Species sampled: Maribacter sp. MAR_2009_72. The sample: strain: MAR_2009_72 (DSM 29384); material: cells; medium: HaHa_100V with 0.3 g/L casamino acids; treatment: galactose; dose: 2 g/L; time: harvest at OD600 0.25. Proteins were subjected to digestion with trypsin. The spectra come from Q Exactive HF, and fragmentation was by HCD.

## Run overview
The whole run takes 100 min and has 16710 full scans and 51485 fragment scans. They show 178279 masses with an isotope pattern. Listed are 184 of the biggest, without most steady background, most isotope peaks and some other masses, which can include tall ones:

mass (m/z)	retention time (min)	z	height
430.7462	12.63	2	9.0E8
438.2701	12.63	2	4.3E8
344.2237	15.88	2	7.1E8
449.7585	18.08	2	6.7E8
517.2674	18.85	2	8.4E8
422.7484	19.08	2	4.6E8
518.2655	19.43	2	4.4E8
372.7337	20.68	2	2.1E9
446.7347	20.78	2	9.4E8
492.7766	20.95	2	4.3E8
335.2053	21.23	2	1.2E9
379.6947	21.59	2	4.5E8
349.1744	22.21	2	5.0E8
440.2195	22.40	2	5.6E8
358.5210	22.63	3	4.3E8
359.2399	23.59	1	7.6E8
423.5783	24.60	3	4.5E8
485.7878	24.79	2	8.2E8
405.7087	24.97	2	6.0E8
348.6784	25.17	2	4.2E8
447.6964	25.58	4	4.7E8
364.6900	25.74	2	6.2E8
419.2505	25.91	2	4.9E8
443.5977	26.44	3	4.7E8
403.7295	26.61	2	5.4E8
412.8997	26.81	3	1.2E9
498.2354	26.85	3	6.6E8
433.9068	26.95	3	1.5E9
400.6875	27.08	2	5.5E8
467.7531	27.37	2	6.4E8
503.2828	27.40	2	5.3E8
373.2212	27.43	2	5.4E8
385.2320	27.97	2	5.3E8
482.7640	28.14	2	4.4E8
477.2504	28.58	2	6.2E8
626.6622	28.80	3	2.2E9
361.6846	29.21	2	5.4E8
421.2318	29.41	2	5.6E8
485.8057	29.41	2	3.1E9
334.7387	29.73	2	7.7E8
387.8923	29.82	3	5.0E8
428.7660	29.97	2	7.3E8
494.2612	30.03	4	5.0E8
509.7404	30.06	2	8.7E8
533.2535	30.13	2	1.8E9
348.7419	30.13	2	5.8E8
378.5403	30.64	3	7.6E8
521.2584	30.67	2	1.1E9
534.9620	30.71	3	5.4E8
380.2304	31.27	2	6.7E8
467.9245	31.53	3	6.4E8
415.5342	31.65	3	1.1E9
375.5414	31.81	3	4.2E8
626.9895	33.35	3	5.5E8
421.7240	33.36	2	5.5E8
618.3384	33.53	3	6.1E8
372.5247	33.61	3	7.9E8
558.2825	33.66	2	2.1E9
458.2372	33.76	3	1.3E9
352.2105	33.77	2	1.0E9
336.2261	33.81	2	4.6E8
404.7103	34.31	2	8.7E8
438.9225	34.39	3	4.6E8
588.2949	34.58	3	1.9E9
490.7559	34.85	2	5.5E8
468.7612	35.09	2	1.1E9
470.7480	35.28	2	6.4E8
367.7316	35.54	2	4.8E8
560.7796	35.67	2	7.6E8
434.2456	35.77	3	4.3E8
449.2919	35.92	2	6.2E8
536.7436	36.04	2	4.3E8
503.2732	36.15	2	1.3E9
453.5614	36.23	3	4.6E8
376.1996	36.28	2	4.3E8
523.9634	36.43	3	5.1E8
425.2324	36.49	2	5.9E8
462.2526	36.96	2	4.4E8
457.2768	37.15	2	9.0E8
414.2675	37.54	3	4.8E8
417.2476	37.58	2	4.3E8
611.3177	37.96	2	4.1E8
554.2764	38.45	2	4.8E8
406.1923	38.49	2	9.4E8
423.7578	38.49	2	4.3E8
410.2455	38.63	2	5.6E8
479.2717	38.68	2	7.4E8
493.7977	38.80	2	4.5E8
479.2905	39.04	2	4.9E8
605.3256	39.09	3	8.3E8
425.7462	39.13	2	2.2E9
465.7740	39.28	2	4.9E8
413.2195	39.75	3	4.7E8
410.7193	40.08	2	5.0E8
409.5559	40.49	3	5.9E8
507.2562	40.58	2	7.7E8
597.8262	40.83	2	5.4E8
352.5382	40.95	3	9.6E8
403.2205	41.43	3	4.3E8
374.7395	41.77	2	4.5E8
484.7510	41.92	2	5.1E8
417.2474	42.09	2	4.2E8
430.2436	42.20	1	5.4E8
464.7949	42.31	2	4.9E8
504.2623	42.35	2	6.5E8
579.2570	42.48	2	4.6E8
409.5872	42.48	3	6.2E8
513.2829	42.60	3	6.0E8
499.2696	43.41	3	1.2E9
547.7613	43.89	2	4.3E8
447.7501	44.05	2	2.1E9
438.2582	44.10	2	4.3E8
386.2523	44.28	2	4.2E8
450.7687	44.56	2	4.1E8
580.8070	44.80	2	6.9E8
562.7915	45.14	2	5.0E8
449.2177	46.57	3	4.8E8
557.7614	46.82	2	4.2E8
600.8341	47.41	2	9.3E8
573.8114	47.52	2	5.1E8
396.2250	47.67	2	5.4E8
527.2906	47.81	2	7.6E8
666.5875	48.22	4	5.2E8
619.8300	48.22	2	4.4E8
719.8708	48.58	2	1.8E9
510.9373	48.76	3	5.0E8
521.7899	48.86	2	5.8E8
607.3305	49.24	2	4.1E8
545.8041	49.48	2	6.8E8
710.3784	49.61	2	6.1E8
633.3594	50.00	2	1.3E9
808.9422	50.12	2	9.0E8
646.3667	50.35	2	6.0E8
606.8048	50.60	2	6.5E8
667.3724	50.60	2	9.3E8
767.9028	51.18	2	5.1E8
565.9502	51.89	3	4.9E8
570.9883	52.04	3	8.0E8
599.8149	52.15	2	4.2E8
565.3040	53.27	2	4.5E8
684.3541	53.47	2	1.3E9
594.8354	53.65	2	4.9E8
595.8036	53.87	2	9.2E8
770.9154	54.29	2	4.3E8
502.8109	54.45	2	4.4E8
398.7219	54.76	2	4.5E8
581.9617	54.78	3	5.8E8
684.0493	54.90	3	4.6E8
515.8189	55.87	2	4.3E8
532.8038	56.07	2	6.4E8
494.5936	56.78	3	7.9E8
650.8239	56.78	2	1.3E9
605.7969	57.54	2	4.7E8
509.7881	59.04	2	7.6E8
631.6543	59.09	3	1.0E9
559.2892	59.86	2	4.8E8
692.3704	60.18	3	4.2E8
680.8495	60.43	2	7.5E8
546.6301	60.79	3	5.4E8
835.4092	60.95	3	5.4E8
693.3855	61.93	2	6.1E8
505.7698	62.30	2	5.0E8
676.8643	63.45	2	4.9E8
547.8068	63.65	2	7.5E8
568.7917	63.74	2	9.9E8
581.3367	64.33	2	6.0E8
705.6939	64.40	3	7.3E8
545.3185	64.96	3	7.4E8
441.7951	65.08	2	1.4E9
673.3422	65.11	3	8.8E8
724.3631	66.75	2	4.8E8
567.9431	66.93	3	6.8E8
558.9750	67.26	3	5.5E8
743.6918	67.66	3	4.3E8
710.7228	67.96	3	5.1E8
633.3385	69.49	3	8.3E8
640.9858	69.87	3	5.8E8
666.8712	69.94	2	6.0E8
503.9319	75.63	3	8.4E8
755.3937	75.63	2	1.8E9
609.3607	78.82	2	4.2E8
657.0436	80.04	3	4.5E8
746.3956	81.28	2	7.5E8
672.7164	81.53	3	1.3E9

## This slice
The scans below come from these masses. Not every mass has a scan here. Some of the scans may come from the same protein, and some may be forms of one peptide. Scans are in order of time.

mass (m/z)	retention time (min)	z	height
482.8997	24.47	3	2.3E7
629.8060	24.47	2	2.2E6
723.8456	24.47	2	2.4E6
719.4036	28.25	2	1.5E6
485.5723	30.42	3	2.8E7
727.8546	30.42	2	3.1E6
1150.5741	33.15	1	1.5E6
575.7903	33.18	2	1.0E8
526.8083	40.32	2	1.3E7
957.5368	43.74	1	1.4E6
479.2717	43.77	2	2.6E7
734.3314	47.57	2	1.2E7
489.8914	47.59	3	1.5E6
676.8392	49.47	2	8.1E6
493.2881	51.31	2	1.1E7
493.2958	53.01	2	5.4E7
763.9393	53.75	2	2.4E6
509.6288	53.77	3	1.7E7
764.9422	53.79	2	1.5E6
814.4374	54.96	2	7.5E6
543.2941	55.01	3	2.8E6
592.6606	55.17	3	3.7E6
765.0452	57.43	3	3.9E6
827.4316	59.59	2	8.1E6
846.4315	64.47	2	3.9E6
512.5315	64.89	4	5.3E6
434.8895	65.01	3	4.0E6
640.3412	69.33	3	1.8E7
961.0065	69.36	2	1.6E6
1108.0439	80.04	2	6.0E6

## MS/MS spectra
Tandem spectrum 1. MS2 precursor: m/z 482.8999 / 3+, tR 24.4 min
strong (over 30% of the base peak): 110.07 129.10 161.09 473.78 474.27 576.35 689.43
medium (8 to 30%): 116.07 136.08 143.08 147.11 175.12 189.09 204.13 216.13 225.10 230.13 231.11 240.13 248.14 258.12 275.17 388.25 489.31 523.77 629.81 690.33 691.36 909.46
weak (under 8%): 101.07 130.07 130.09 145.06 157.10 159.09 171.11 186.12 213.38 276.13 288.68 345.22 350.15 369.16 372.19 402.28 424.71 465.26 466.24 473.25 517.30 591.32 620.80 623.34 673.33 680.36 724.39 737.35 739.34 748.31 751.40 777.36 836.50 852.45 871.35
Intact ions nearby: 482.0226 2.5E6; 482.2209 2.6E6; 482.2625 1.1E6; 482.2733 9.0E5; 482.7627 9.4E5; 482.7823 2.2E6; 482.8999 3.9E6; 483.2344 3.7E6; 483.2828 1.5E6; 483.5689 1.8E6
Fragment matches: 147.11 -> y1 +K, 204.13 -> y2 +G, 275.17 -> y3 +A, 388.25 -> y4 +I, 517.30 -> y5 +E, 680.36 -> y6 +Y, 751.40 -> y7 +A, 852.45 -> y8 +T, 909.46 -> y9 +G, 523.77 -> y10 2+ +H, 629.81 -> y12 2+ +PD, 673.33 -> y13 2+ +S, 189.09 -> b2 +TS, 129.10 -> y1-H2O, 130.09 -> y1-NH3, 186.12 -> y2-H2O, 620.80 -> y12-H2O 2+, 161.09 -> a2, 350.15 -> int PDH, 110.07 -> imm(H), 136.08 -> imm(Y)
Proposed peptide: TSPDHGTAYEIAGK
Probability correct: 99%
Alternative assignments: none
Source protein: a variant or close relative of 4-hydroxythreonine-4-phosphate dehydrogenase (SAMN05192540_1052, A0A1H4KRR6, Maribacter dokdonensis)

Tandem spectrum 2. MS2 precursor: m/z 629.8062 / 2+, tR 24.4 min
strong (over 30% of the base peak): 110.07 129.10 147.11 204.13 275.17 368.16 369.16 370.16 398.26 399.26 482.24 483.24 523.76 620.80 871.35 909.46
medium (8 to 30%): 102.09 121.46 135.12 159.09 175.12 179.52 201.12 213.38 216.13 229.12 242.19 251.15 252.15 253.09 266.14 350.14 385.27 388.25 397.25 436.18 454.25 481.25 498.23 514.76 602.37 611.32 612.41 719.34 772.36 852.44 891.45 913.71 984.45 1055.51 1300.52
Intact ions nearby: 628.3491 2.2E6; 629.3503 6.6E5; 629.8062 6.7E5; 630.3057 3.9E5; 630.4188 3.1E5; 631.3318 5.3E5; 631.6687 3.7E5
Compared with scan 1, the neutral mass is about 188.08 Da lighter. The two peak together, so the shorter may have broken off the longer in the ion source. Shared peaks include scan 1's y1, y2, y3, y4, y8, y9 and y10 2+.
Fragment matches: 147.11 -> y1 +K, 204.13 -> y2 +G, 275.17 -> y3 +A, 388.25 -> y4 +I, 852.44 -> y8, 909.46 -> y9 +G, 523.76 -> y10 2+ +H, 350.14 -> b3 +PDH, 871.35 -> b8, 436.18 -> b8 2+, 984.45 -> b9 +I, 129.10 -> y1-H2O, 891.45 -> y9-H2O, 514.76 -> y10-H2O 2+, 620.80 -> precursor-H2O 2+, 110.07 -> imm(H)
Proposed peptide: PDHGTAYEIAGK
Probability correct: 99%
Alternative assignments: none
Source protein: a variant or close relative of 4-hydroxythreonine-4-phosphate dehydrogenase (SAMN05192540_1052, A0A1H4KRR6, Maribacter dokdonensis)

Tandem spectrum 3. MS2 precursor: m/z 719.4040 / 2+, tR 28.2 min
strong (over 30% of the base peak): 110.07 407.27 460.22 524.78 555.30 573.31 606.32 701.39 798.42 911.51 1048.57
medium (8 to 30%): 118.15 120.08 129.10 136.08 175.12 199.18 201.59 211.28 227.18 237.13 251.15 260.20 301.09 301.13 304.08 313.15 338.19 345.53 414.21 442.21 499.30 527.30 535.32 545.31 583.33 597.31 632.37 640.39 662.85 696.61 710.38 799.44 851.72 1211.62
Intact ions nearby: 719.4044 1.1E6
Fragment matches: 175.12 -> y1 +R, 583.33 -> y5, 798.42 -> y7 +SQ, 911.51 -> y8 +L, 1048.57 -> y9 +H, 524.78 -> y9 2+, 1211.62 -> y10 +Y, 606.32 -> y10 2+, 662.85 -> y11 2+ +L, 227.18 -> b2 +IL, 527.30 -> b4 +YH, 640.39 -> b5 +L, 597.31 -> y10-H2O 2+, 573.31 -> b10-NH3 2+, 199.18 -> a2, 499.30 -> a4, 710.38 -> precursor-H2O 2+, 251.15 -> int HL, 301.13 -> int YH, 414.21 -> int LYH, 110.07 -> imm(H), 136.08 -> imm(Y)
Proposed peptide: ILYHLSQGIHTR
Probability correct: 99%
Alternative assignments: none
Source protein: DNA-binding response regulator, NarL/FixJ family, contains REC and HTH domains (SAMN05192540_3316, A0A1H4SZL3, Maribacter dokdonensis)

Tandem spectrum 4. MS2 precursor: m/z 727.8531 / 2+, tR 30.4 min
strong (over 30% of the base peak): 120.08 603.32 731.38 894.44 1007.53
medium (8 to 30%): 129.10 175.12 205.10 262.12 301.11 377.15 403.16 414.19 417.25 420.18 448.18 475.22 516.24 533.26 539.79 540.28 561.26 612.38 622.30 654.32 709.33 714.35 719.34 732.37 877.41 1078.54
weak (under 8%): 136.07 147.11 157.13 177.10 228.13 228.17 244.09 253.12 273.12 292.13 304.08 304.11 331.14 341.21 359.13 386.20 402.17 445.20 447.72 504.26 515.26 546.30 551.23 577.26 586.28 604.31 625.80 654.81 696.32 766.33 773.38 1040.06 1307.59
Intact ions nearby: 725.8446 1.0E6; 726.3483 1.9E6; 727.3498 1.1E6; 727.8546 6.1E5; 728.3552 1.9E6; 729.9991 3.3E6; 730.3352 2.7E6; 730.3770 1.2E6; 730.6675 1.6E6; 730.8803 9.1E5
Fragment matches: 147.11 -> y1 +K, 417.25 -> y3 +NR, 546.30 -> y4 +E, 603.32 -> y5 +G, 731.38 -> y6 +Q, 894.44 -> y7 +Y, 447.72 -> y7 2+, 1007.53 -> y8 +L, 504.26 -> y8 2+, 1078.54 -> y9 +A, 539.79 -> y9 2+, 625.80 -> y11 2+ +GD, 654.32 -> y12 2+ +G, 205.10 -> b2 +FG, 262.12 -> b3 +G, 377.15 -> b4 +D, 448.18 -> b5 +A, 561.26 -> b6 +L, 654.81 -> b12 2+, 129.10 -> y1-H2O, 714.35 -> y6-NH3, 877.41 -> y7-NH3, 359.13 -> b4-H2O, 177.10 -> a2, 420.18 -> a5, 719.34 -> precursor-NH3 2+, 244.09 -> int EN, 292.13 -> int YQ, 301.11 -> int GEN, 120.08 -> imm(F), 136.07 -> imm(Y)
Proposed peptide: FGGDALYQGENRK
Probability correct: 99%
Alternative assignments: none

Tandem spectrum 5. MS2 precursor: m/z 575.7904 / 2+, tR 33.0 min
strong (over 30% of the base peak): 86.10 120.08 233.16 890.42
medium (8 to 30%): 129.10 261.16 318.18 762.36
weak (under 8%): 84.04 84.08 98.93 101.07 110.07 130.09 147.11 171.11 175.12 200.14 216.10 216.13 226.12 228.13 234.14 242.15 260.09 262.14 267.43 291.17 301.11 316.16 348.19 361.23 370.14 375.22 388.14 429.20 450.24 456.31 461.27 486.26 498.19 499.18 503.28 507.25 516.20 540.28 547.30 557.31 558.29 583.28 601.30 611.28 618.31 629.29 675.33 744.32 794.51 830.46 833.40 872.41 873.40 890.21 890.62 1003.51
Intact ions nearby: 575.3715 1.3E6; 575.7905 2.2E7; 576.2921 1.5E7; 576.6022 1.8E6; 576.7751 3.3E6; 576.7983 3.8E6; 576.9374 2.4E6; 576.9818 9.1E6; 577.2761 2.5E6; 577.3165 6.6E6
Fragment matches: 147.11 -> y1 +K, 262.14 -> y2 +D, 375.22 -> y3 +I, 503.28 -> y4 +Q, 618.31 -> y5 +D, 675.33 -> y6 +G, 762.36 -> y7 +S, 833.40 -> y8 +A, 890.42 -> y9 +G, 1003.51 -> y10 +I, 261.16 -> b2 +FI, 318.18 -> b3 +G, 129.10 -> y1-H2O, 130.09 -> y1-NH3, 486.26 -> y4-NH3, 873.40 -> y9-NH3, 872.41 -> b9-NH3, 233.16 -> a2, 171.11 -> int IG, 216.10 -> int GAS, 242.15 -> int QI, 260.09 -> int SGD, 301.11 -> int GDQ, 388.14 -> int SGDQ, 84.04 -> imm(Q-NH3), 84.08 -> imm(K-NH3), 86.10 -> imm(L/I), 101.07 -> imm(Q), 120.08 -> imm(F)
Proposed peptide: FIGASGDQIDK
Probability correct: 99%
Alternative assignments: none

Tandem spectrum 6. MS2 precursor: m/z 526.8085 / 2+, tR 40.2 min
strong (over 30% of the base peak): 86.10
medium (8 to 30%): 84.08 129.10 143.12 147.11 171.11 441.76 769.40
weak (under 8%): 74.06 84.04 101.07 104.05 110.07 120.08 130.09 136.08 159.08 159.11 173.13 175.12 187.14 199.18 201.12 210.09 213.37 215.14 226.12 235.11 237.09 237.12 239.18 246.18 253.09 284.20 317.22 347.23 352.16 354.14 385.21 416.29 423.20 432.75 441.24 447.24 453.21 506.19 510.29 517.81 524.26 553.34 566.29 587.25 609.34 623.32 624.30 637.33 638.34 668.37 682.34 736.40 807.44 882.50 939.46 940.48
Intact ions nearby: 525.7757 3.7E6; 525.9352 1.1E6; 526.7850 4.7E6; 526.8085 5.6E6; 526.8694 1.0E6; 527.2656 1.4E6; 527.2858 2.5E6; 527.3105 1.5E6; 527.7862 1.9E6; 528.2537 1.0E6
Fragment matches: 147.11 -> y1 +K, 246.18 -> y2 +V, 317.22 -> y3 +A, 416.29 -> y4 +V, 553.34 -> y5 +H, 668.37 -> y6 +D, 385.21 -> y7 2+ +T, 882.50 -> y8 +L, 441.76 -> y8 2+, 171.11 -> b2 +GL, 284.20 -> b3 +L, 637.33 -> b6 +TDH, 736.40 -> b7 +V, 807.44 -> b8 +A, 129.10 -> y1-H2O, 130.09 -> y1-NH3, 432.75 -> y8-H2O 2+, 143.12 -> a2, 609.34 -> a6, 517.81 -> precursor-H2O 2+, 187.14 -> int LT-CO, 215.14 -> int LT, 253.09 -> int DH, 352.16 -> int DHV, 354.14 -> int TDH, 453.21 -> int TDHV, 74.06 -> imm(T), 84.08 -> imm(K-NH3), 86.10 -> imm(L/I), 110.07 -> imm(H)
Proposed peptide: GLLTDHVAVK
Probability correct: 99%
Alternative assignments: none
Source protein: 4-hydroxythreonine-4-phosphate dehydrogenase (SAMN05192540_1052, A0A1H4KRR6, Maribacter dokdonensis)

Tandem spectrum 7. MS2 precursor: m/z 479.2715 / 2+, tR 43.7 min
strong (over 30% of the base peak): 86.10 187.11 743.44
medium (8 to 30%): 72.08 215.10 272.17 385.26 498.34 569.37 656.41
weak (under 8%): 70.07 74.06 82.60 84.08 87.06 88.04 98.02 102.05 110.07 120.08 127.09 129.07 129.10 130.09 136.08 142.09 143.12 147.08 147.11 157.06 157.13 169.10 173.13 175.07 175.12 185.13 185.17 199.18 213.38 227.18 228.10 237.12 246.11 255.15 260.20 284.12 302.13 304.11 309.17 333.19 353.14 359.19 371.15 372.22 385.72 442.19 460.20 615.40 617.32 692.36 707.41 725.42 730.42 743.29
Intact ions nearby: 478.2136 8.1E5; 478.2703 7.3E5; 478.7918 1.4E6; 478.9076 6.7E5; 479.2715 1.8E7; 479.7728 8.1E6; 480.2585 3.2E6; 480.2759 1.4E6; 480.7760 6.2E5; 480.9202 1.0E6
Fragment matches: 175.12 -> y1 +R, 272.17 -> y2 +P, 385.26 -> y3 +I, 498.34 -> y4 +I, 569.37 -> y5 +A, 656.41 -> y6 +S, 743.44 -> y7 +S, 372.22 -> y7 2+, 215.10 -> b2 +DV, 302.13 -> b3 +S, 460.20 -> b5 +SA, 255.15 -> y2-NH3, 725.42 -> y7-H2O, 284.12 -> b3-H2O, 371.15 -> b4-H2O, 442.19 -> b5-H2O, 88.04 -> a1, 187.11 -> a2, 147.08 -> int SS-CO, 157.06 -> int SS-H2O, 157.13 -> int AI-CO, 175.07 -> int SS, 185.13 -> int AI, 199.18 -> int II-CO, 227.18 -> int II, 228.10 -> int SSA-H2O, 246.11 -> int SSA, 359.19 -> int SSAI, 70.07 -> imm(P), 72.08 -> imm(V), 86.10 -> imm(L/I)
Proposed peptide: DVSSAIIPR
Probability correct: 99%
Alternative assignments: none
Source protein: a variant or close relative of 4-hydroxythreonine-4-phosphate dehydrogenase (SAMN05192540_1052, A0A1H4KRR6, Maribacter dokdonensis)

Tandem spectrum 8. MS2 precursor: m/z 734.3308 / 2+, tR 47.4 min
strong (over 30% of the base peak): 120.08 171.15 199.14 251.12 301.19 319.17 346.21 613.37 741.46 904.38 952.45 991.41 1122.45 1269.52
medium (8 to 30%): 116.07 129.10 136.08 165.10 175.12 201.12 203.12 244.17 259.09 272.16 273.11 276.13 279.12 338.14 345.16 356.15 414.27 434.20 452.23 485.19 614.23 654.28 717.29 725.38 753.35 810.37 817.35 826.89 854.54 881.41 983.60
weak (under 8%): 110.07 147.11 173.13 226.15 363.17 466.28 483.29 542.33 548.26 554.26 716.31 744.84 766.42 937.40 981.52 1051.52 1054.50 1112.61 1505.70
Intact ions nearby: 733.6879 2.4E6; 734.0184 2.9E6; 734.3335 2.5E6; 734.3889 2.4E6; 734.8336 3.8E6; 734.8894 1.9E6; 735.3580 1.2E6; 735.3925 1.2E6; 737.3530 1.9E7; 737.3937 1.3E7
Fragment matches: 175.12 -> y1 +R, 452.23 -> y3 +NY, 654.28 -> y5 +SD, 817.35 -> y6 +Y, 904.38 -> y7 +S, 991.41 -> y8 +S, 1122.45 -> y9 +M, 1269.52 -> y10 +F, 199.14 -> b2 +VV, 346.21 -> b3 +F, 171.15 -> a2, 251.12 -> int FM-CO, 279.12 -> int FM, 338.14 -> int SSY, 120.08 -> imm(F), 136.08 -> imm(Y)
Proposed peptide: VVFMSSYSDNYR
Probability correct: 99%
Alternative assignments: none
Source protein: DNA-binding response regulator, NarL/FixJ family, contains REC and HTH domains (SAMN05192540_3316, A0A1H4SZL3, Maribacter dokdonensis)

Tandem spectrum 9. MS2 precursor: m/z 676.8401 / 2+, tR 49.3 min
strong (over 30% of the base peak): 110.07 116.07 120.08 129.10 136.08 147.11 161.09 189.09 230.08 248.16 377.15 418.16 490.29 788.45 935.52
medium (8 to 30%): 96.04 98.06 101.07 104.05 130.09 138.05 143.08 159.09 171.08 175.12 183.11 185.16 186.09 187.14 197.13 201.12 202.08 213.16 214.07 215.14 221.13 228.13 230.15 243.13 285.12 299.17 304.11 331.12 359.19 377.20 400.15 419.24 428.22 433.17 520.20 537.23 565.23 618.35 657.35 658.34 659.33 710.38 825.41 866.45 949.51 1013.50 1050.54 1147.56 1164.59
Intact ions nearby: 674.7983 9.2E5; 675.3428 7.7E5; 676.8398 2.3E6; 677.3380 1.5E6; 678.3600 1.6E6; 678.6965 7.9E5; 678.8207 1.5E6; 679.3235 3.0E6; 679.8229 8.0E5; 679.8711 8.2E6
Fragment matches: 147.11 -> y1 +K, 248.16 -> y2 +T, 377.20 -> y3 +E, 490.29 -> y4 +I, 618.35 -> y5 +Q, 788.45 -> y7 +IG, 935.52 -> y8 +F, 1050.54 -> y9 +D, 1164.59 -> y10 +N, 189.09 -> b2 +ST, 418.16 -> b4 +ND, 565.23 -> b5 +F, 129.10 -> y1-H2O, 130.09 -> y1-NH3, 230.15 -> y2-H2O, 359.19 -> y3-H2O, 657.35 -> y6-H2O, 658.34 -> y6-NH3, 1147.56 -> y10-NH3, 171.08 -> b2-H2O, 285.12 -> b3-H2O, 400.15 -> b4-H2O, 161.09 -> a2, 537.23 -> a5, 186.09 -> int GQ, 202.08 -> int ND-CO, 215.14 -> int IE-CO, 230.08 -> int ND, 243.13 -> int IE, 299.17 -> int IGQ, 331.12 -> int TND, 377.15 -> int NDF, 428.22 -> int GQIE, 101.07 -> imm(Q), 120.08 -> imm(F)
Proposed peptide: STNDFIGQIETK
Probability correct: 99%
Alternative assignments: none

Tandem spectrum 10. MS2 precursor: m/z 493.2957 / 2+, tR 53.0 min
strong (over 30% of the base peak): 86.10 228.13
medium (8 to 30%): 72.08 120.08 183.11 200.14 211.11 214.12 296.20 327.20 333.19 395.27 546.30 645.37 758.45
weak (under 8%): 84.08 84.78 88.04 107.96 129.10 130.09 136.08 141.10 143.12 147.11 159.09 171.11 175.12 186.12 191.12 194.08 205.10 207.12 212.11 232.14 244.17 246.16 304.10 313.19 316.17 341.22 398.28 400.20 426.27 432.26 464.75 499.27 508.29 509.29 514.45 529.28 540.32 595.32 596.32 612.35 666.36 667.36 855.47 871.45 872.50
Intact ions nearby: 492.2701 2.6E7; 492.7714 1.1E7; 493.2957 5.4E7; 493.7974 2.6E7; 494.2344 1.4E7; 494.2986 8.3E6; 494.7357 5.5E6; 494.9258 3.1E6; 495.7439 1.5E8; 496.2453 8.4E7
Fragment matches: 147.11 -> y1 +K, 333.19 -> y2 +W, 432.26 -> y3 +V, 546.30 -> y4 +N, 645.37 -> y5 +V, 758.45 -> y6 +I, 872.50 -> y7 +N, 228.13 -> b2 +LN, 341.22 -> b3 +I, 129.10 -> y1-H2O, 130.09 -> y1-NH3, 316.17 -> y2-NH3, 529.28 -> y4-NH3, 855.47 -> y7-NH3, 211.11 -> b2-NH3, 200.14 -> a2, 186.12 -> int VN-CO, 214.12 -> int VN, 313.19 -> int VNV, 327.20 -> int NIV, 400.20 -> int NVW, 426.27 -> int IVNV, 499.27 -> int VNVW, 72.08 -> imm(V), 84.08 -> imm(K-NH3), 86.10 -> imm(L/I), 159.09 -> imm(W)
Proposed peptide: LNIVNVWK
Probability correct: 70%
Alternative assignments: INIVNVWK (25%)
Mass alone cannot separate the I and L versions.
Source protein: 4-hydroxythreonine-4-phosphate dehydrogenase (SAMN05192540_1052, A0A1H4KRR6, Maribacter dokdonensis)

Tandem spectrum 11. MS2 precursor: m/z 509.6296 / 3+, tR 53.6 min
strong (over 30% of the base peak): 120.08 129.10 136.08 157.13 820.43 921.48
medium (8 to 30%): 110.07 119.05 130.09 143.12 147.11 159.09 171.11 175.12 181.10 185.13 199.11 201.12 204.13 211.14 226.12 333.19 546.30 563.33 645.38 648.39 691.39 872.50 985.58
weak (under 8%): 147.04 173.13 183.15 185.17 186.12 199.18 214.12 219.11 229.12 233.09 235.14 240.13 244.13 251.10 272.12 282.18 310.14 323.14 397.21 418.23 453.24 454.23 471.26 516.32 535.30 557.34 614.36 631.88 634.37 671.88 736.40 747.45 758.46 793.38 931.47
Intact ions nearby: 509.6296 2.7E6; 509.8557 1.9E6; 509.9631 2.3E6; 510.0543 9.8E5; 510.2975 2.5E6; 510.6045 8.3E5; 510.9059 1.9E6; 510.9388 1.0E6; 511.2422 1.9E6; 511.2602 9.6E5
Fragment matches: 147.11 -> y1 +K, 333.19 -> y2 +W, 546.30 -> y4 +NV, 645.38 -> y5 +V, 758.46 -> y6 +I, 872.50 -> y7 +N, 985.58 -> y8 +L, 557.34 -> y9 2+ +K, 614.36 -> y10 2+ +N, 671.88 -> y11 2+ +D, 185.13 -> b2 +AI, 129.10 -> y1-H2O, 130.09 -> y1-NH3, 157.13 -> a2, 471.26 -> int IDNK, 159.09 -> imm(W)
Proposed peptide: AIDNKLNIVNVWK
Probability correct: 70%
Alternative assignments: AIDNKINIVNVWK (25%)
Mass alone cannot separate the I and L versions.
Source protein: 4-hydroxythreonine-4-phosphate dehydrogenase (SAMN05192540_1052, A0A1H4KRR6, Maribacter dokdonensis)

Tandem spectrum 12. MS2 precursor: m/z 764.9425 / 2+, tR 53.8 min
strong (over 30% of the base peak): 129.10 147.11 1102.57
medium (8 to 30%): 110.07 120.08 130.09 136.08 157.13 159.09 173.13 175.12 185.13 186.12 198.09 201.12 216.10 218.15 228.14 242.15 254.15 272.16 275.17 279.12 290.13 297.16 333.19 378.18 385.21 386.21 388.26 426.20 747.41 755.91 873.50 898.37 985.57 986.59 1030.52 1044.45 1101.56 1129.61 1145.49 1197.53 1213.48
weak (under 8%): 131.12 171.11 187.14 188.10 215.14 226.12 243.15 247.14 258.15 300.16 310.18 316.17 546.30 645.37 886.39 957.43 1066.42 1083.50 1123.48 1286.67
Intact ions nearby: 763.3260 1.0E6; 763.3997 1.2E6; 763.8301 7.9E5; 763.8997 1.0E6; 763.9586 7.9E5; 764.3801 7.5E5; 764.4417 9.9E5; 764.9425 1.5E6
Fragment matches: 147.11 -> y1 +K, 333.19 -> y2 +W, 546.30 -> y4 +NV, 645.37 -> y5 +V, 985.57 -> y8 +LNI, 185.13 -> b2 +AI, 300.16 -> b3 +D, 385.21 -> b7 2+, 129.10 -> y1-H2O, 130.09 -> y1-NH3, 316.17 -> y2-NH3, 157.13 -> a2, 272.16 -> a3, 159.09 -> imm(W)
Proposed peptide: AIDNKLNIVNVWK as its M+2 isotope
Probability correct: 70%
Alternative assignments: AIDNKINIVNVWK as its M+2 isotope (30%)
Mass alone cannot separate the I and L versions.
Source protein: 4-hydroxythreonine-4-phosphate dehydrogenase (SAMN05192540_1052, A0A1H4KRR6, Maribacter dokdonensis)

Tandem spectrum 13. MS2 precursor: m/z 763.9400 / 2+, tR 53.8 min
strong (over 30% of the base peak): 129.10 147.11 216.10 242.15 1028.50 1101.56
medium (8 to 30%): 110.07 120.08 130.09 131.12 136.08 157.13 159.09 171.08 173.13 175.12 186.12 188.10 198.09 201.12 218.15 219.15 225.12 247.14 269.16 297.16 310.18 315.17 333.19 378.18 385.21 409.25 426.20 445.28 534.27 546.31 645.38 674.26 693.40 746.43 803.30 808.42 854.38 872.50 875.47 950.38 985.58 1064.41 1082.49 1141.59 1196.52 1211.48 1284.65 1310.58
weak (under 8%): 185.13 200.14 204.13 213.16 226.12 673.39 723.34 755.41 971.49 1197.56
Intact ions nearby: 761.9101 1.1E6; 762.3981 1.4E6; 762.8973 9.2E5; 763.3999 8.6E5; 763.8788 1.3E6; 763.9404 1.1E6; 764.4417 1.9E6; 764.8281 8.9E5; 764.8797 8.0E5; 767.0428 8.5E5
Fragment matches: 147.11 -> y1 +K, 333.19 -> y2 +W, 546.31 -> y4 +NV, 645.38 -> y5 +V, 872.50 -> y7 +NI, 985.58 -> y8 +L, 185.13 -> b2 +AI, 385.21 -> b7 2+, 129.10 -> y1-H2O, 130.09 -> y1-NH3, 157.13 -> a2, 755.41 -> precursor-NH3 2+, 159.09 -> imm(W)
Proposed peptide: AIDNKLNIVNVWK
Probability correct: 70%
Alternative assignments: AIDNKINIVNVWK (25%)
Mass alone cannot separate the I and L versions.
Source protein: 4-hydroxythreonine-4-phosphate dehydrogenase (SAMN05192540_1052, A0A1H4KRR6, Maribacter dokdonensis)

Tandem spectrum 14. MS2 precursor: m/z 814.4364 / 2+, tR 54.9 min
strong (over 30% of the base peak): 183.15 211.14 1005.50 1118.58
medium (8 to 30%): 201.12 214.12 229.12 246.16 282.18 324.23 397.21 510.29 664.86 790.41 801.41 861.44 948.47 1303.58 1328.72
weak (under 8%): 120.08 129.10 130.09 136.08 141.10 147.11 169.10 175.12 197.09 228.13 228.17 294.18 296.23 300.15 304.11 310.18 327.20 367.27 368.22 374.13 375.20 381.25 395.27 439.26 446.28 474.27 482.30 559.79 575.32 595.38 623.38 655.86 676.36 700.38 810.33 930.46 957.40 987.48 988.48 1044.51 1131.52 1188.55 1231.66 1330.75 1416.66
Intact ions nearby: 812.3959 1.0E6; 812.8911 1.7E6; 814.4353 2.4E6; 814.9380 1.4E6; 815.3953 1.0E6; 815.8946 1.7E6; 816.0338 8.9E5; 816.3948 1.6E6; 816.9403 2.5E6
Fragment matches: 175.12 -> y1 +R, 246.16 -> y2 +A, 375.20 -> y3 +E, 474.27 -> y4 +V, 575.32 -> y5 +T, 676.36 -> y6 +T, 790.41 -> y7 +N, 861.44 -> y8 +A, 948.47 -> y9 +S, 1005.50 -> y10 +G, 1118.58 -> y11 +I, 559.79 -> y11 2+, 1231.66 -> y12 +L, 1328.72 -> y13 +P, 664.86 -> y13 2+, 700.38 -> y14 2+ +A, 229.12 -> b2 +DI, 300.15 -> b3 +A, 397.21 -> b4 +P, 510.29 -> b5 +L, 623.38 -> b6 +I, 930.46 -> y9-H2O, 987.48 -> y10-H2O, 988.48 -> y10-NH3, 655.86 -> y13-H2O 2+, 201.12 -> a2, 482.30 -> a5, 595.38 -> a6, 141.10 -> int AP-CO, 169.10 -> int AP, 183.15 -> int PL-CO, 211.14 -> int PL, 282.18 -> int IAP, 324.23 -> int PLI, 381.25 -> int PLIG, 395.27 -> int IAPL
Proposed peptide: DIAPLIGSANTTVEAR
Probability correct: 99%
Alternative assignments: none
Source protein: DNA-binding response regulator, NarL/FixJ family, contains REC and HTH domains (SAMN05192540_3316, A0A1H4SZL3, Maribacter dokdonensis)

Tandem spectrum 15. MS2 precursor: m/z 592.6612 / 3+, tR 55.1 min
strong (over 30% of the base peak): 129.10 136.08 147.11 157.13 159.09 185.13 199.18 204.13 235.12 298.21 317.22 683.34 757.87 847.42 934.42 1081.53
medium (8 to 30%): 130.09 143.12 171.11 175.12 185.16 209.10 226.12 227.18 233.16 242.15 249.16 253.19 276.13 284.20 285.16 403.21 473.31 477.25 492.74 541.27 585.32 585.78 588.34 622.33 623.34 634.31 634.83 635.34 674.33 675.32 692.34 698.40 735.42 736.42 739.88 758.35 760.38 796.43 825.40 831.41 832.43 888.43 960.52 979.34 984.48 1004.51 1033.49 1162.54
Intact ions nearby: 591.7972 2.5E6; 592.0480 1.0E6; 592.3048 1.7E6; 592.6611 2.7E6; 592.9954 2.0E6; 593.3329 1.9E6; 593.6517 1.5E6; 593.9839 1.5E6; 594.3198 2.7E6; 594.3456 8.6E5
Fragment matches: 147.11 -> y1 +K, 204.13 -> y2 +G, 317.22 -> y3 +I, 473.31 -> y5 +GV, 760.38 -> y8 +GDN[Deamidated], 847.42 -> y9 +S, 984.48 -> y10 +H, 492.74 -> y10 2+, 1081.53 -> y11 +P, 541.27 -> y11 2+, 683.34 -> y14 2+ +GIN, 739.88 -> y15 2+ +L, 796.43 -> y16 2+ +L, 185.13 -> b2 +IA, 298.21 -> b3 +L, 129.10 -> y1-H2O, 130.09 -> y1-NH3, 674.33 -> y14-H2O 2+, 157.13 -> a2, 284.20 -> int LLG, 285.16 -> int GIN
Proposed peptide: IALLGINPHSGDN[Deamidated]GVIGK
Probability correct: 98%
Alternative assignments: none
Source protein: 4-hydroxythreonine-4-phosphate dehydrogenase (SAMN05192540_1052, A0A1H4KRR6, Maribacter dokdonensis)

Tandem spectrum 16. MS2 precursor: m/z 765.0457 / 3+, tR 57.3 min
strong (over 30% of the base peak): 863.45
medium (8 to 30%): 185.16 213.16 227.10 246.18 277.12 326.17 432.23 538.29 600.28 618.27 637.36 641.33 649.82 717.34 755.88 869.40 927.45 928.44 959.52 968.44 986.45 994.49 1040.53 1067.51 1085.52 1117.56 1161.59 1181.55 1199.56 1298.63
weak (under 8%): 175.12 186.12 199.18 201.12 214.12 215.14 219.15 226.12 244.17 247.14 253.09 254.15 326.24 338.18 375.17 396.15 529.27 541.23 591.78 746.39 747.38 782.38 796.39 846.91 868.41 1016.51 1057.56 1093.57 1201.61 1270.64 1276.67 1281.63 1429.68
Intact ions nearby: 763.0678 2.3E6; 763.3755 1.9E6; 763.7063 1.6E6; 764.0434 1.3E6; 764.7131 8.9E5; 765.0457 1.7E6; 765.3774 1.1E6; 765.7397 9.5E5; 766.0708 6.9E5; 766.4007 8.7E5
Fragment matches: 246.18 -> y2 +VK, 538.29 -> y4 +YE, 637.36 -> y5 +V, 863.45 -> y7 +PE, 432.23 -> y7 2+, 994.49 -> y8 +M, 1093.57 -> y9 +V, 986.45 -> b9, 1085.52 -> b10 +V, 1199.56 -> b11 +N, 600.28 -> b11 2+, 1298.63 -> b12 +V, 649.82 -> b12 2+, 1429.68 -> b13 +M, 541.23 -> b5-H2O, 796.39 -> b7-H2O, 968.44 -> b9-H2O, 1067.51 -> b10-H2O, 1181.55 -> b11-H2O, 591.78 -> b11-NH3 2+, 869.40 -> b16-NH3 2+, 1270.64 -> a12, 186.12 -> int NV-CO, 214.12 -> int NV, 227.10 -> int PE, 326.17 -> int PEV, 717.34 -> int PEVYEV
Proposed peptide: ETDNVRVN[Deamidated]GVNVMPEVYEVK as its M+1 isotope
Probability correct: 85%
Alternative assignments: none

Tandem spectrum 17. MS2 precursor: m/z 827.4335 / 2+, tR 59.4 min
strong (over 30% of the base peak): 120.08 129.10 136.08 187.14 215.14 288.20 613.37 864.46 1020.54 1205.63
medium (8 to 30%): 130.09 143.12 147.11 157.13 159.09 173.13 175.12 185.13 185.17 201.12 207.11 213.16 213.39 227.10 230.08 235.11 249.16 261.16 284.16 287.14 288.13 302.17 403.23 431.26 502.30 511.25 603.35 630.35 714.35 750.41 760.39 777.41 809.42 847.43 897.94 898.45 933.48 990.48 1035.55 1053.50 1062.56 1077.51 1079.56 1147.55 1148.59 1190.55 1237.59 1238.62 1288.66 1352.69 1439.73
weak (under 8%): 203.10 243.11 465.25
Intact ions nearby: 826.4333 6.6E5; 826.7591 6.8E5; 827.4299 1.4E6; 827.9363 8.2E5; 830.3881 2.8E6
Fragment matches: 147.11 -> y1 +K, 261.16 -> y2 +N, 431.26 -> y4 +GL, 502.30 -> y5 +A, 603.35 -> y6 +T, 750.41 -> y7 +F, 864.46 -> y8 +N, 1020.54 -> y10 +GV, 1148.59 -> y11 +Q, 1205.63 -> y12 +G, 1352.69 -> y13 +F, 1439.73 -> y14 +S, 215.14 -> b2 +TI, 302.17 -> b3 +S, 129.10 -> y1-H2O, 130.09 -> y1-NH3, 847.43 -> y8-NH3, 284.16 -> b3-H2O, 187.14 -> a2, 173.13 -> int IS-CO, 201.12 -> int IS, 207.11 -> int SF-CO, 235.11 -> int SF, 243.11 -> int GQG, 120.08 -> imm(F)
Proposed peptide: TISFGQGVNFTAGLNK
Probability correct: 99%
Alternative assignments: none
Source protein: 4-hydroxythreonine-4-phosphate dehydrogenase (SAMN05192540_1052, A0A1H4KRR6, Maribacter dokdonensis)

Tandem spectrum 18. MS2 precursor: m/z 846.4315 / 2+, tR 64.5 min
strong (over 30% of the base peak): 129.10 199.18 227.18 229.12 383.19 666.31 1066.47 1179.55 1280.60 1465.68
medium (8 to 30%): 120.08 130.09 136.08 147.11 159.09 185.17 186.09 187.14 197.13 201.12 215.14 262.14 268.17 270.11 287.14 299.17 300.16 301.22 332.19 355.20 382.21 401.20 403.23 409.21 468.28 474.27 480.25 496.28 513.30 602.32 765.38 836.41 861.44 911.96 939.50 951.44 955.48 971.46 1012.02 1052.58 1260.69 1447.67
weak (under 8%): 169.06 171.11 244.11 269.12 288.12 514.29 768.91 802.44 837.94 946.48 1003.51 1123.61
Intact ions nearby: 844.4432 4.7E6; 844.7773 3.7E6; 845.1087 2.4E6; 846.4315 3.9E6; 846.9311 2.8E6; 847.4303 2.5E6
Fragment matches: 147.11 -> y1 +K, 262.14 -> y2 +D, 409.21 -> y3 +F, 480.25 -> y4 +A, 666.31 -> y6 +GE, 765.38 -> y7 +V, 836.41 -> y8 +A, 951.44 -> y9 +D, 1066.47 -> y10 +D, 1179.55 -> y11 +L, 1280.60 -> y12 +T, 1465.68 -> y14 +GQ, 227.18 -> b2 +II, 513.30 -> b5 +GQT, 129.10 -> y1-H2O, 130.09 -> y1-NH3, 1447.67 -> y14-H2O, 496.28 -> b5-NH3, 199.18 -> a2, 171.11 -> int IG, 186.09 -> int GQ, 187.14 -> int TL-CO, 197.13 -> int TL-H2O, 201.12 -> int LD-CO, 215.14 -> int TL, 229.12 -> int LD, 269.12 -> int GQT-H2O, 287.14 -> int GQT, 299.17 -> int IGQ, 120.08 -> imm(F)
Proposed peptide: IIGQTLDDAVGEAFDK
Probability correct: 50%
Alternative assignments: ILGQTLDDAVGEAFDK (50%)
Mass alone cannot separate the I and L versions.
Source protein: tRNA N6-adenosine threonylcarbamoyltransferase (tsaD, A0ABY0UIV2, Maribacter dokdonensis)

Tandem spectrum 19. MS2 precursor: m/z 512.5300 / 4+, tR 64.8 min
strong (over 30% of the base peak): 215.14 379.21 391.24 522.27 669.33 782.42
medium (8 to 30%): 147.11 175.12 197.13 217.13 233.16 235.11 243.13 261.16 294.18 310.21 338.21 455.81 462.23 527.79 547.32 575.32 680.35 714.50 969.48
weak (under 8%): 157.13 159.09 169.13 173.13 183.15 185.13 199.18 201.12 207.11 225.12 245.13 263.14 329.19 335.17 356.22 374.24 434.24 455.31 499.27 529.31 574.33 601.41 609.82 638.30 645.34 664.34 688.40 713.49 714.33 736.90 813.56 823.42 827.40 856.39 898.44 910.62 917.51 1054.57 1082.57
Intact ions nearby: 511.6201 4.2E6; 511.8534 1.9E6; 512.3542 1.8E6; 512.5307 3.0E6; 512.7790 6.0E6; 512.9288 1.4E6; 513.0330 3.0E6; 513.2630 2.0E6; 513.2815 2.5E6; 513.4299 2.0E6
Fragment matches: 147.11 -> y1 +K, 294.18 -> y2 +F, 391.24 -> y3 +P, 917.51 -> y8, 1054.57 -> y9 +H, 527.79 -> y9 2+, 680.35 -> y12 2+ +AAY, 736.90 -> y13 2+ +L, 462.23 -> b4, 575.32 -> b5 +I, 688.40 -> b6 +L, 434.24 -> a4, 547.32 -> a5
Proposed peptide: KFDAILAAYHDQGLIPFK
Probability correct: 90%
Alternative assignments: none
Source protein: 4-hydroxythreonine-4-phosphate dehydrogenase (SAMN05192540_1052, A0A1H4KRR6, Maribacter dokdonensis)

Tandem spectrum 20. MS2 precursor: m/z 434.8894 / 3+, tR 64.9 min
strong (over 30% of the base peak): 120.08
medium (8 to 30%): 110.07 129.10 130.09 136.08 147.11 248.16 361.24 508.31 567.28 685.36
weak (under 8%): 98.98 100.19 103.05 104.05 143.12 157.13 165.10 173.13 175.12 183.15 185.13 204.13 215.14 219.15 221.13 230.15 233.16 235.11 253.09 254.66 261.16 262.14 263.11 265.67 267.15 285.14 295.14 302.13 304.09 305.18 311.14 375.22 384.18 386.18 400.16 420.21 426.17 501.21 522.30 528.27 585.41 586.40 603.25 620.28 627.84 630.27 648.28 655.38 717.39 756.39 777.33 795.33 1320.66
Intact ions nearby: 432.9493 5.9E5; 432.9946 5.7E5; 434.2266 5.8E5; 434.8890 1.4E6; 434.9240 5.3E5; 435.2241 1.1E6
Fragment matches: 147.11 -> y1 +K, 248.16 -> y2 +T, 361.24 -> y3 +L, 508.31 -> y4 +F, 254.66 -> y4 2+, 655.38 -> y5 +F, 386.18 -> b3 +TFH, 501.21 -> b4 +D, 648.28 -> b5 +F, 129.10 -> y1-H2O, 130.09 -> y1-NH3, 230.15 -> y2-H2O, 630.27 -> b5-H2O, 777.33 -> b6-H2O, 221.13 -> a2, 620.28 -> a5, 215.14 -> int LT, 233.16 -> int FL-CO, 253.09 -> int HD, 261.16 -> int FL, 267.15 -> int FF-CO, 285.14 -> int FH, 295.14 -> int FF, 400.16 -> int FHD, 110.07 -> imm(H), 120.08 -> imm(F)
Proposed peptide: TFHDFFFLTK
Probability correct: 99%
Alternative assignments: none

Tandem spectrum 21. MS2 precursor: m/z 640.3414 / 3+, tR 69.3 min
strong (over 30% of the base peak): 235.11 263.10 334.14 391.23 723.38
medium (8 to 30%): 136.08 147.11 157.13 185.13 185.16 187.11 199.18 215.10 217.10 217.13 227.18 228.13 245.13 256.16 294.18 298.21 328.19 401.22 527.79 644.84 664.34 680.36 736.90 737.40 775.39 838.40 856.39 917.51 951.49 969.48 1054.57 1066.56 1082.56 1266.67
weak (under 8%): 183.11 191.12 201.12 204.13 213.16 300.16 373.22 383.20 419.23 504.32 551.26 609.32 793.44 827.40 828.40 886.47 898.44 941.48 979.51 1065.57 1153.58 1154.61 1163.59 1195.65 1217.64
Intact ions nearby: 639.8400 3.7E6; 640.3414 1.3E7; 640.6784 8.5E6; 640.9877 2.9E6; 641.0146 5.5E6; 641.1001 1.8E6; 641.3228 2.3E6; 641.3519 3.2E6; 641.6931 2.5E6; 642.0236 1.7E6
Against scan 19, the neutral mass is about 128.09 Da lighter. Recurring here: scan 19's y1, y2, y3, y8, y9, y9 2+, y12 2+ and y13 2+. Shifted by that mass: that scan's b4 to 334.14 (b3 here).
Fragment matches: 147.11 -> y1 +K, 294.18 -> y2 +F, 391.23 -> y3 +P, 504.32 -> y4 +I, 917.51 -> y8, 1054.57 -> y9 +H, 527.79 -> y9 2+, 1217.64 -> y10 +Y, 609.32 -> y10 2+, 644.84 -> y11 2+ +A, 680.36 -> y12 2+ +A, 736.90 -> y13 2+ +L, 793.44 -> y14 2+ +I, 886.47 -> y16 2+ +DA, 263.10 -> b2 +FD, 334.14 -> b3 +A, 373.22 -> y3-H2O, 235.11 -> a2, 157.13 -> int AI-CO, 185.13 -> int AI, 199.18 -> int IL-CO, 217.13 -> int PF-CO, 227.18 -> int IL, 245.13 -> int PF, 256.16 -> int LAA, 298.21 -> int AIL, 300.16 -> int DAI, 419.23 -> int LAAY, 136.08 -> imm(Y), 737.40 -> y13 2+ isotope
Proposed peptide: FDAILAAYHDQGLIPFK
Probability correct: 99%
Alternative assignments: none
Source protein: 4-hydroxythreonine-4-phosphate dehydrogenase (SAMN05192540_1052, A0A1H4KRR6, Maribacter dokdonensis)

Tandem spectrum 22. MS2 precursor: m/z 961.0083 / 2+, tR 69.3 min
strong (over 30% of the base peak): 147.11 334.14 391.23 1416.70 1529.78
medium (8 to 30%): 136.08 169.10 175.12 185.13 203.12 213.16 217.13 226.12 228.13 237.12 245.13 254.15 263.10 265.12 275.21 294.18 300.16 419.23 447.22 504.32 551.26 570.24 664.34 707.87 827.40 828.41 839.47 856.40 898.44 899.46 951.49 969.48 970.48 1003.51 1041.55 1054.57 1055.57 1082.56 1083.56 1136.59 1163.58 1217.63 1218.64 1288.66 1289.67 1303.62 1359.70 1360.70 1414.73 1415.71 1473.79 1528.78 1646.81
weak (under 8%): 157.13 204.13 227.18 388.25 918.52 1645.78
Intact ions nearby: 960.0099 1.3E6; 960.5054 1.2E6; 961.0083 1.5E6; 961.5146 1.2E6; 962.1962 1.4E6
Fragment matches: 147.11 -> y1 +K, 294.18 -> y2 +F, 391.23 -> y3 +P, 504.32 -> y4 +I, 1054.57 -> y9, 1217.63 -> y10 +Y, 1288.66 -> y11 +A, 1359.70 -> y12 +A, 263.10 -> b2 +FD, 334.14 -> b3 +A, 447.22 -> b4 +I, 1415.71 -> b13, 1528.78 -> b14 +I, 419.23 -> a4, 951.49 -> precursor-NH3 2+, 300.16 -> int DAI, 136.08 -> imm(Y), 1055.57 -> y9 isotope, 1218.64 -> y10 isotope, 1289.67 -> y11 isotope, 1360.70 -> y12 isotope, 1416.70 -> b13 isotope, 1529.78 -> b14 isotope
Proposed peptide: FDAILAAYHDQGLIPFK as its M+2 isotope
Probability correct: 99%
Alternative assignments: none
Source protein: 4-hydroxythreonine-4-phosphate dehydrogenase (SAMN05192540_1052, A0A1H4KRR6, Maribacter dokdonensis)

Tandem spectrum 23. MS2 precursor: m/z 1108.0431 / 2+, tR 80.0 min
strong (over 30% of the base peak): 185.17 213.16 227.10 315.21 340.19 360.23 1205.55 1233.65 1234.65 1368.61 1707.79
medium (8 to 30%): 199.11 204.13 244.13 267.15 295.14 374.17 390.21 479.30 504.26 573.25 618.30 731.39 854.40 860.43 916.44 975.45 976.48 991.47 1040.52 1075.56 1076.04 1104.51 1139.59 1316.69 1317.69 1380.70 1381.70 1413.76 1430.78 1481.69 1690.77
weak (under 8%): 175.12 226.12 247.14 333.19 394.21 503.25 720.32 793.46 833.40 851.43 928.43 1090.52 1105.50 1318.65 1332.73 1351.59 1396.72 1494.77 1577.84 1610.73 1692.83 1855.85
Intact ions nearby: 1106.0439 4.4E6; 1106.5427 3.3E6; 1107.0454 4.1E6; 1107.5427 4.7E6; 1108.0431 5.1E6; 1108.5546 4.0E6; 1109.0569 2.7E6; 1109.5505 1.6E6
Fragment matches: 204.13 -> y2 +GK, 390.21 -> y3 +W, 504.26 -> y4 +N, 618.30 -> y5 +N, 731.39 -> y6 +L, 860.43 -> y7 +E, 975.45 -> y8 +D, 1205.55 -> y10 +TE, 1368.61 -> y11 +Y, 1481.69 -> y12 +I, 1610.73 -> y13 +E, 1707.79 -> y14 +P, 854.40 -> y14 2+, 213.16 -> b2 +IV, 360.23 -> b3 +F, 1351.59 -> y11-NH3, 1690.77 -> y14-NH3, 1692.83 -> b14-H2O, 185.17 -> a2, 199.11 -> int PE-CO, 227.10 -> int PE, 247.14 -> int VF, 267.15 -> int FF-CO, 295.14 -> int FF, 340.19 -> int PEI, 374.17 -> int FPE, 394.21 -> int VFF, 503.25 -> int PEIY
Proposed peptide: IVFFPEIYTEDELNNWGK as its M+1 isotope
Probability correct: 99%
Alternative assignments: none

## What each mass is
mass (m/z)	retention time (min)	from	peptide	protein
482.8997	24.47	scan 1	TSPDHGTAYEIAGK	a variant or close relative of 4-hydroxythreonine-4-phosphate dehydrogenase (A0A1H4KRR6)
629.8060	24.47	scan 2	PDHGTAYEIAGK	a variant or close relative of 4-hydroxythreonine-4-phosphate dehydrogenase (A0A1H4KRR6)
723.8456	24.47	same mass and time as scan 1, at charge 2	TSPDHGTAYEIAGK	a variant or close relative of 4-hydroxythreonine-4-phosphate dehydrogenase (A0A1H4KRR6)
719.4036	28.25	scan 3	ILYHLSQGIHTR	DNA-binding response regulator, NarL/FixJ family, contains REC and HTH domains (A0A1H4SZL3)
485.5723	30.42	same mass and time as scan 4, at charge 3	FGGDALYQGENRK	-
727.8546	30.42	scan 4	FGGDALYQGENRK	-
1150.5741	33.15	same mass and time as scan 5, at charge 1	FIGASGDQIDK	-
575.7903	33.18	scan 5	FIGASGDQIDK	-
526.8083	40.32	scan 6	GLLTDHVAVK	4-hydroxythreonine-4-phosphate dehydrogenase (A0A1H4KRR6)
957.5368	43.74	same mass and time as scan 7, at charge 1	DVSSAIIPR	a variant or close relative of 4-hydroxythreonine-4-phosphate dehydrogenase (A0A1H4KRR6)
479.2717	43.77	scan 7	DVSSAIIPR	a variant or close relative of 4-hydroxythreonine-4-phosphate dehydrogenase (A0A1H4KRR6)
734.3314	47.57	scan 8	VVFMSSYSDNYR	DNA-binding response regulator, NarL/FixJ family, contains REC and HTH domains (A0A1H4SZL3)
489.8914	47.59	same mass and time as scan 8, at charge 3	VVFMSSYSDNYR	DNA-binding response regulator, NarL/FixJ family, contains REC and HTH domains (A0A1H4SZL3)
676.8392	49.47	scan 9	STNDFIGQIETK	-
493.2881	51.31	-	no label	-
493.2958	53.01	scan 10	LNIVNVWK (I or L uncertain)	4-hydroxythreonine-4-phosphate dehydrogenase (A0A1H4KRR6)
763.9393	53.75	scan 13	AIDNKLNIVNVWK (I or L uncertain)	4-hydroxythreonine-4-phosphate dehydrogenase (A0A1H4KRR6)
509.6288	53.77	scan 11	AIDNKLNIVNVWK (I or L uncertain)	4-hydroxythreonine-4-phosphate dehydrogenase (A0A1H4KRR6)
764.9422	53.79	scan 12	AIDNKLNIVNVWK as its M+2 isotope (I or L uncertain)	4-hydroxythreonine-4-phosphate dehydrogenase (A0A1H4KRR6)
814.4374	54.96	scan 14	DIAPLIGSANTTVEAR	DNA-binding response regulator, NarL/FixJ family, contains REC and HTH domains (A0A1H4SZL3)
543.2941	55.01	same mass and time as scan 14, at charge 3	DIAPLIGSANTTVEAR	DNA-binding response regulator, NarL/FixJ family, contains REC and HTH domains (A0A1H4SZL3)
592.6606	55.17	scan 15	IALLGINPHSGDN[Deamidated]GVIGK	4-hydroxythreonine-4-phosphate dehydrogenase (A0A1H4KRR6)
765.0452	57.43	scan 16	ETDNVRVN[Deamidated]GVNVMPEVYEVK as its M+1 isotope	-
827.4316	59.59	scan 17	TISFGQGVNFTAGLNK	4-hydroxythreonine-4-phosphate dehydrogenase (A0A1H4KRR6)
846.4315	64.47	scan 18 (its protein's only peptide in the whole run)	IIGQTLDDAVGEAFDK (I or L uncertain)	tsaD (rests on one peptide)
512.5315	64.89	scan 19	KFDAILAAYHDQGLIPFK	4-hydroxythreonine-4-phosphate dehydrogenase (A0A1H4KRR6)
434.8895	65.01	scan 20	TFHDFFFLTK	-
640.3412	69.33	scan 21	FDAILAAYHDQGLIPFK	4-hydroxythreonine-4-phosphate dehydrogenase (A0A1H4KRR6)
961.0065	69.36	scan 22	FDAILAAYHDQGLIPFK as its M+2 isotope	4-hydroxythreonine-4-phosphate dehydrogenase (A0A1H4KRR6)
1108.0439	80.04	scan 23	IVFFPEIYTEDELNNWGK as its M+1 isotope	-

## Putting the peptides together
- Scans 1, 2, 6, 7, 10, 11, 12, 13, 15, 17, 19, 21 and 22: 10 peptides of 4-hydroxythreonine-4-phosphate dehydrogenase (SAMN05192540_1052, A0A1H4KRR6, Maribacter dokdonensis) or of its close relatives.
- Scans 3, 8 and 14: 3 peptides of DNA-binding response regulator, NarL/FixJ family, contains REC and HTH domains (SAMN05192540_3316, A0A1H4SZL3, Maribacter dokdonensis). These scans cover residues 93-104 and 167-194 of its 222 residues.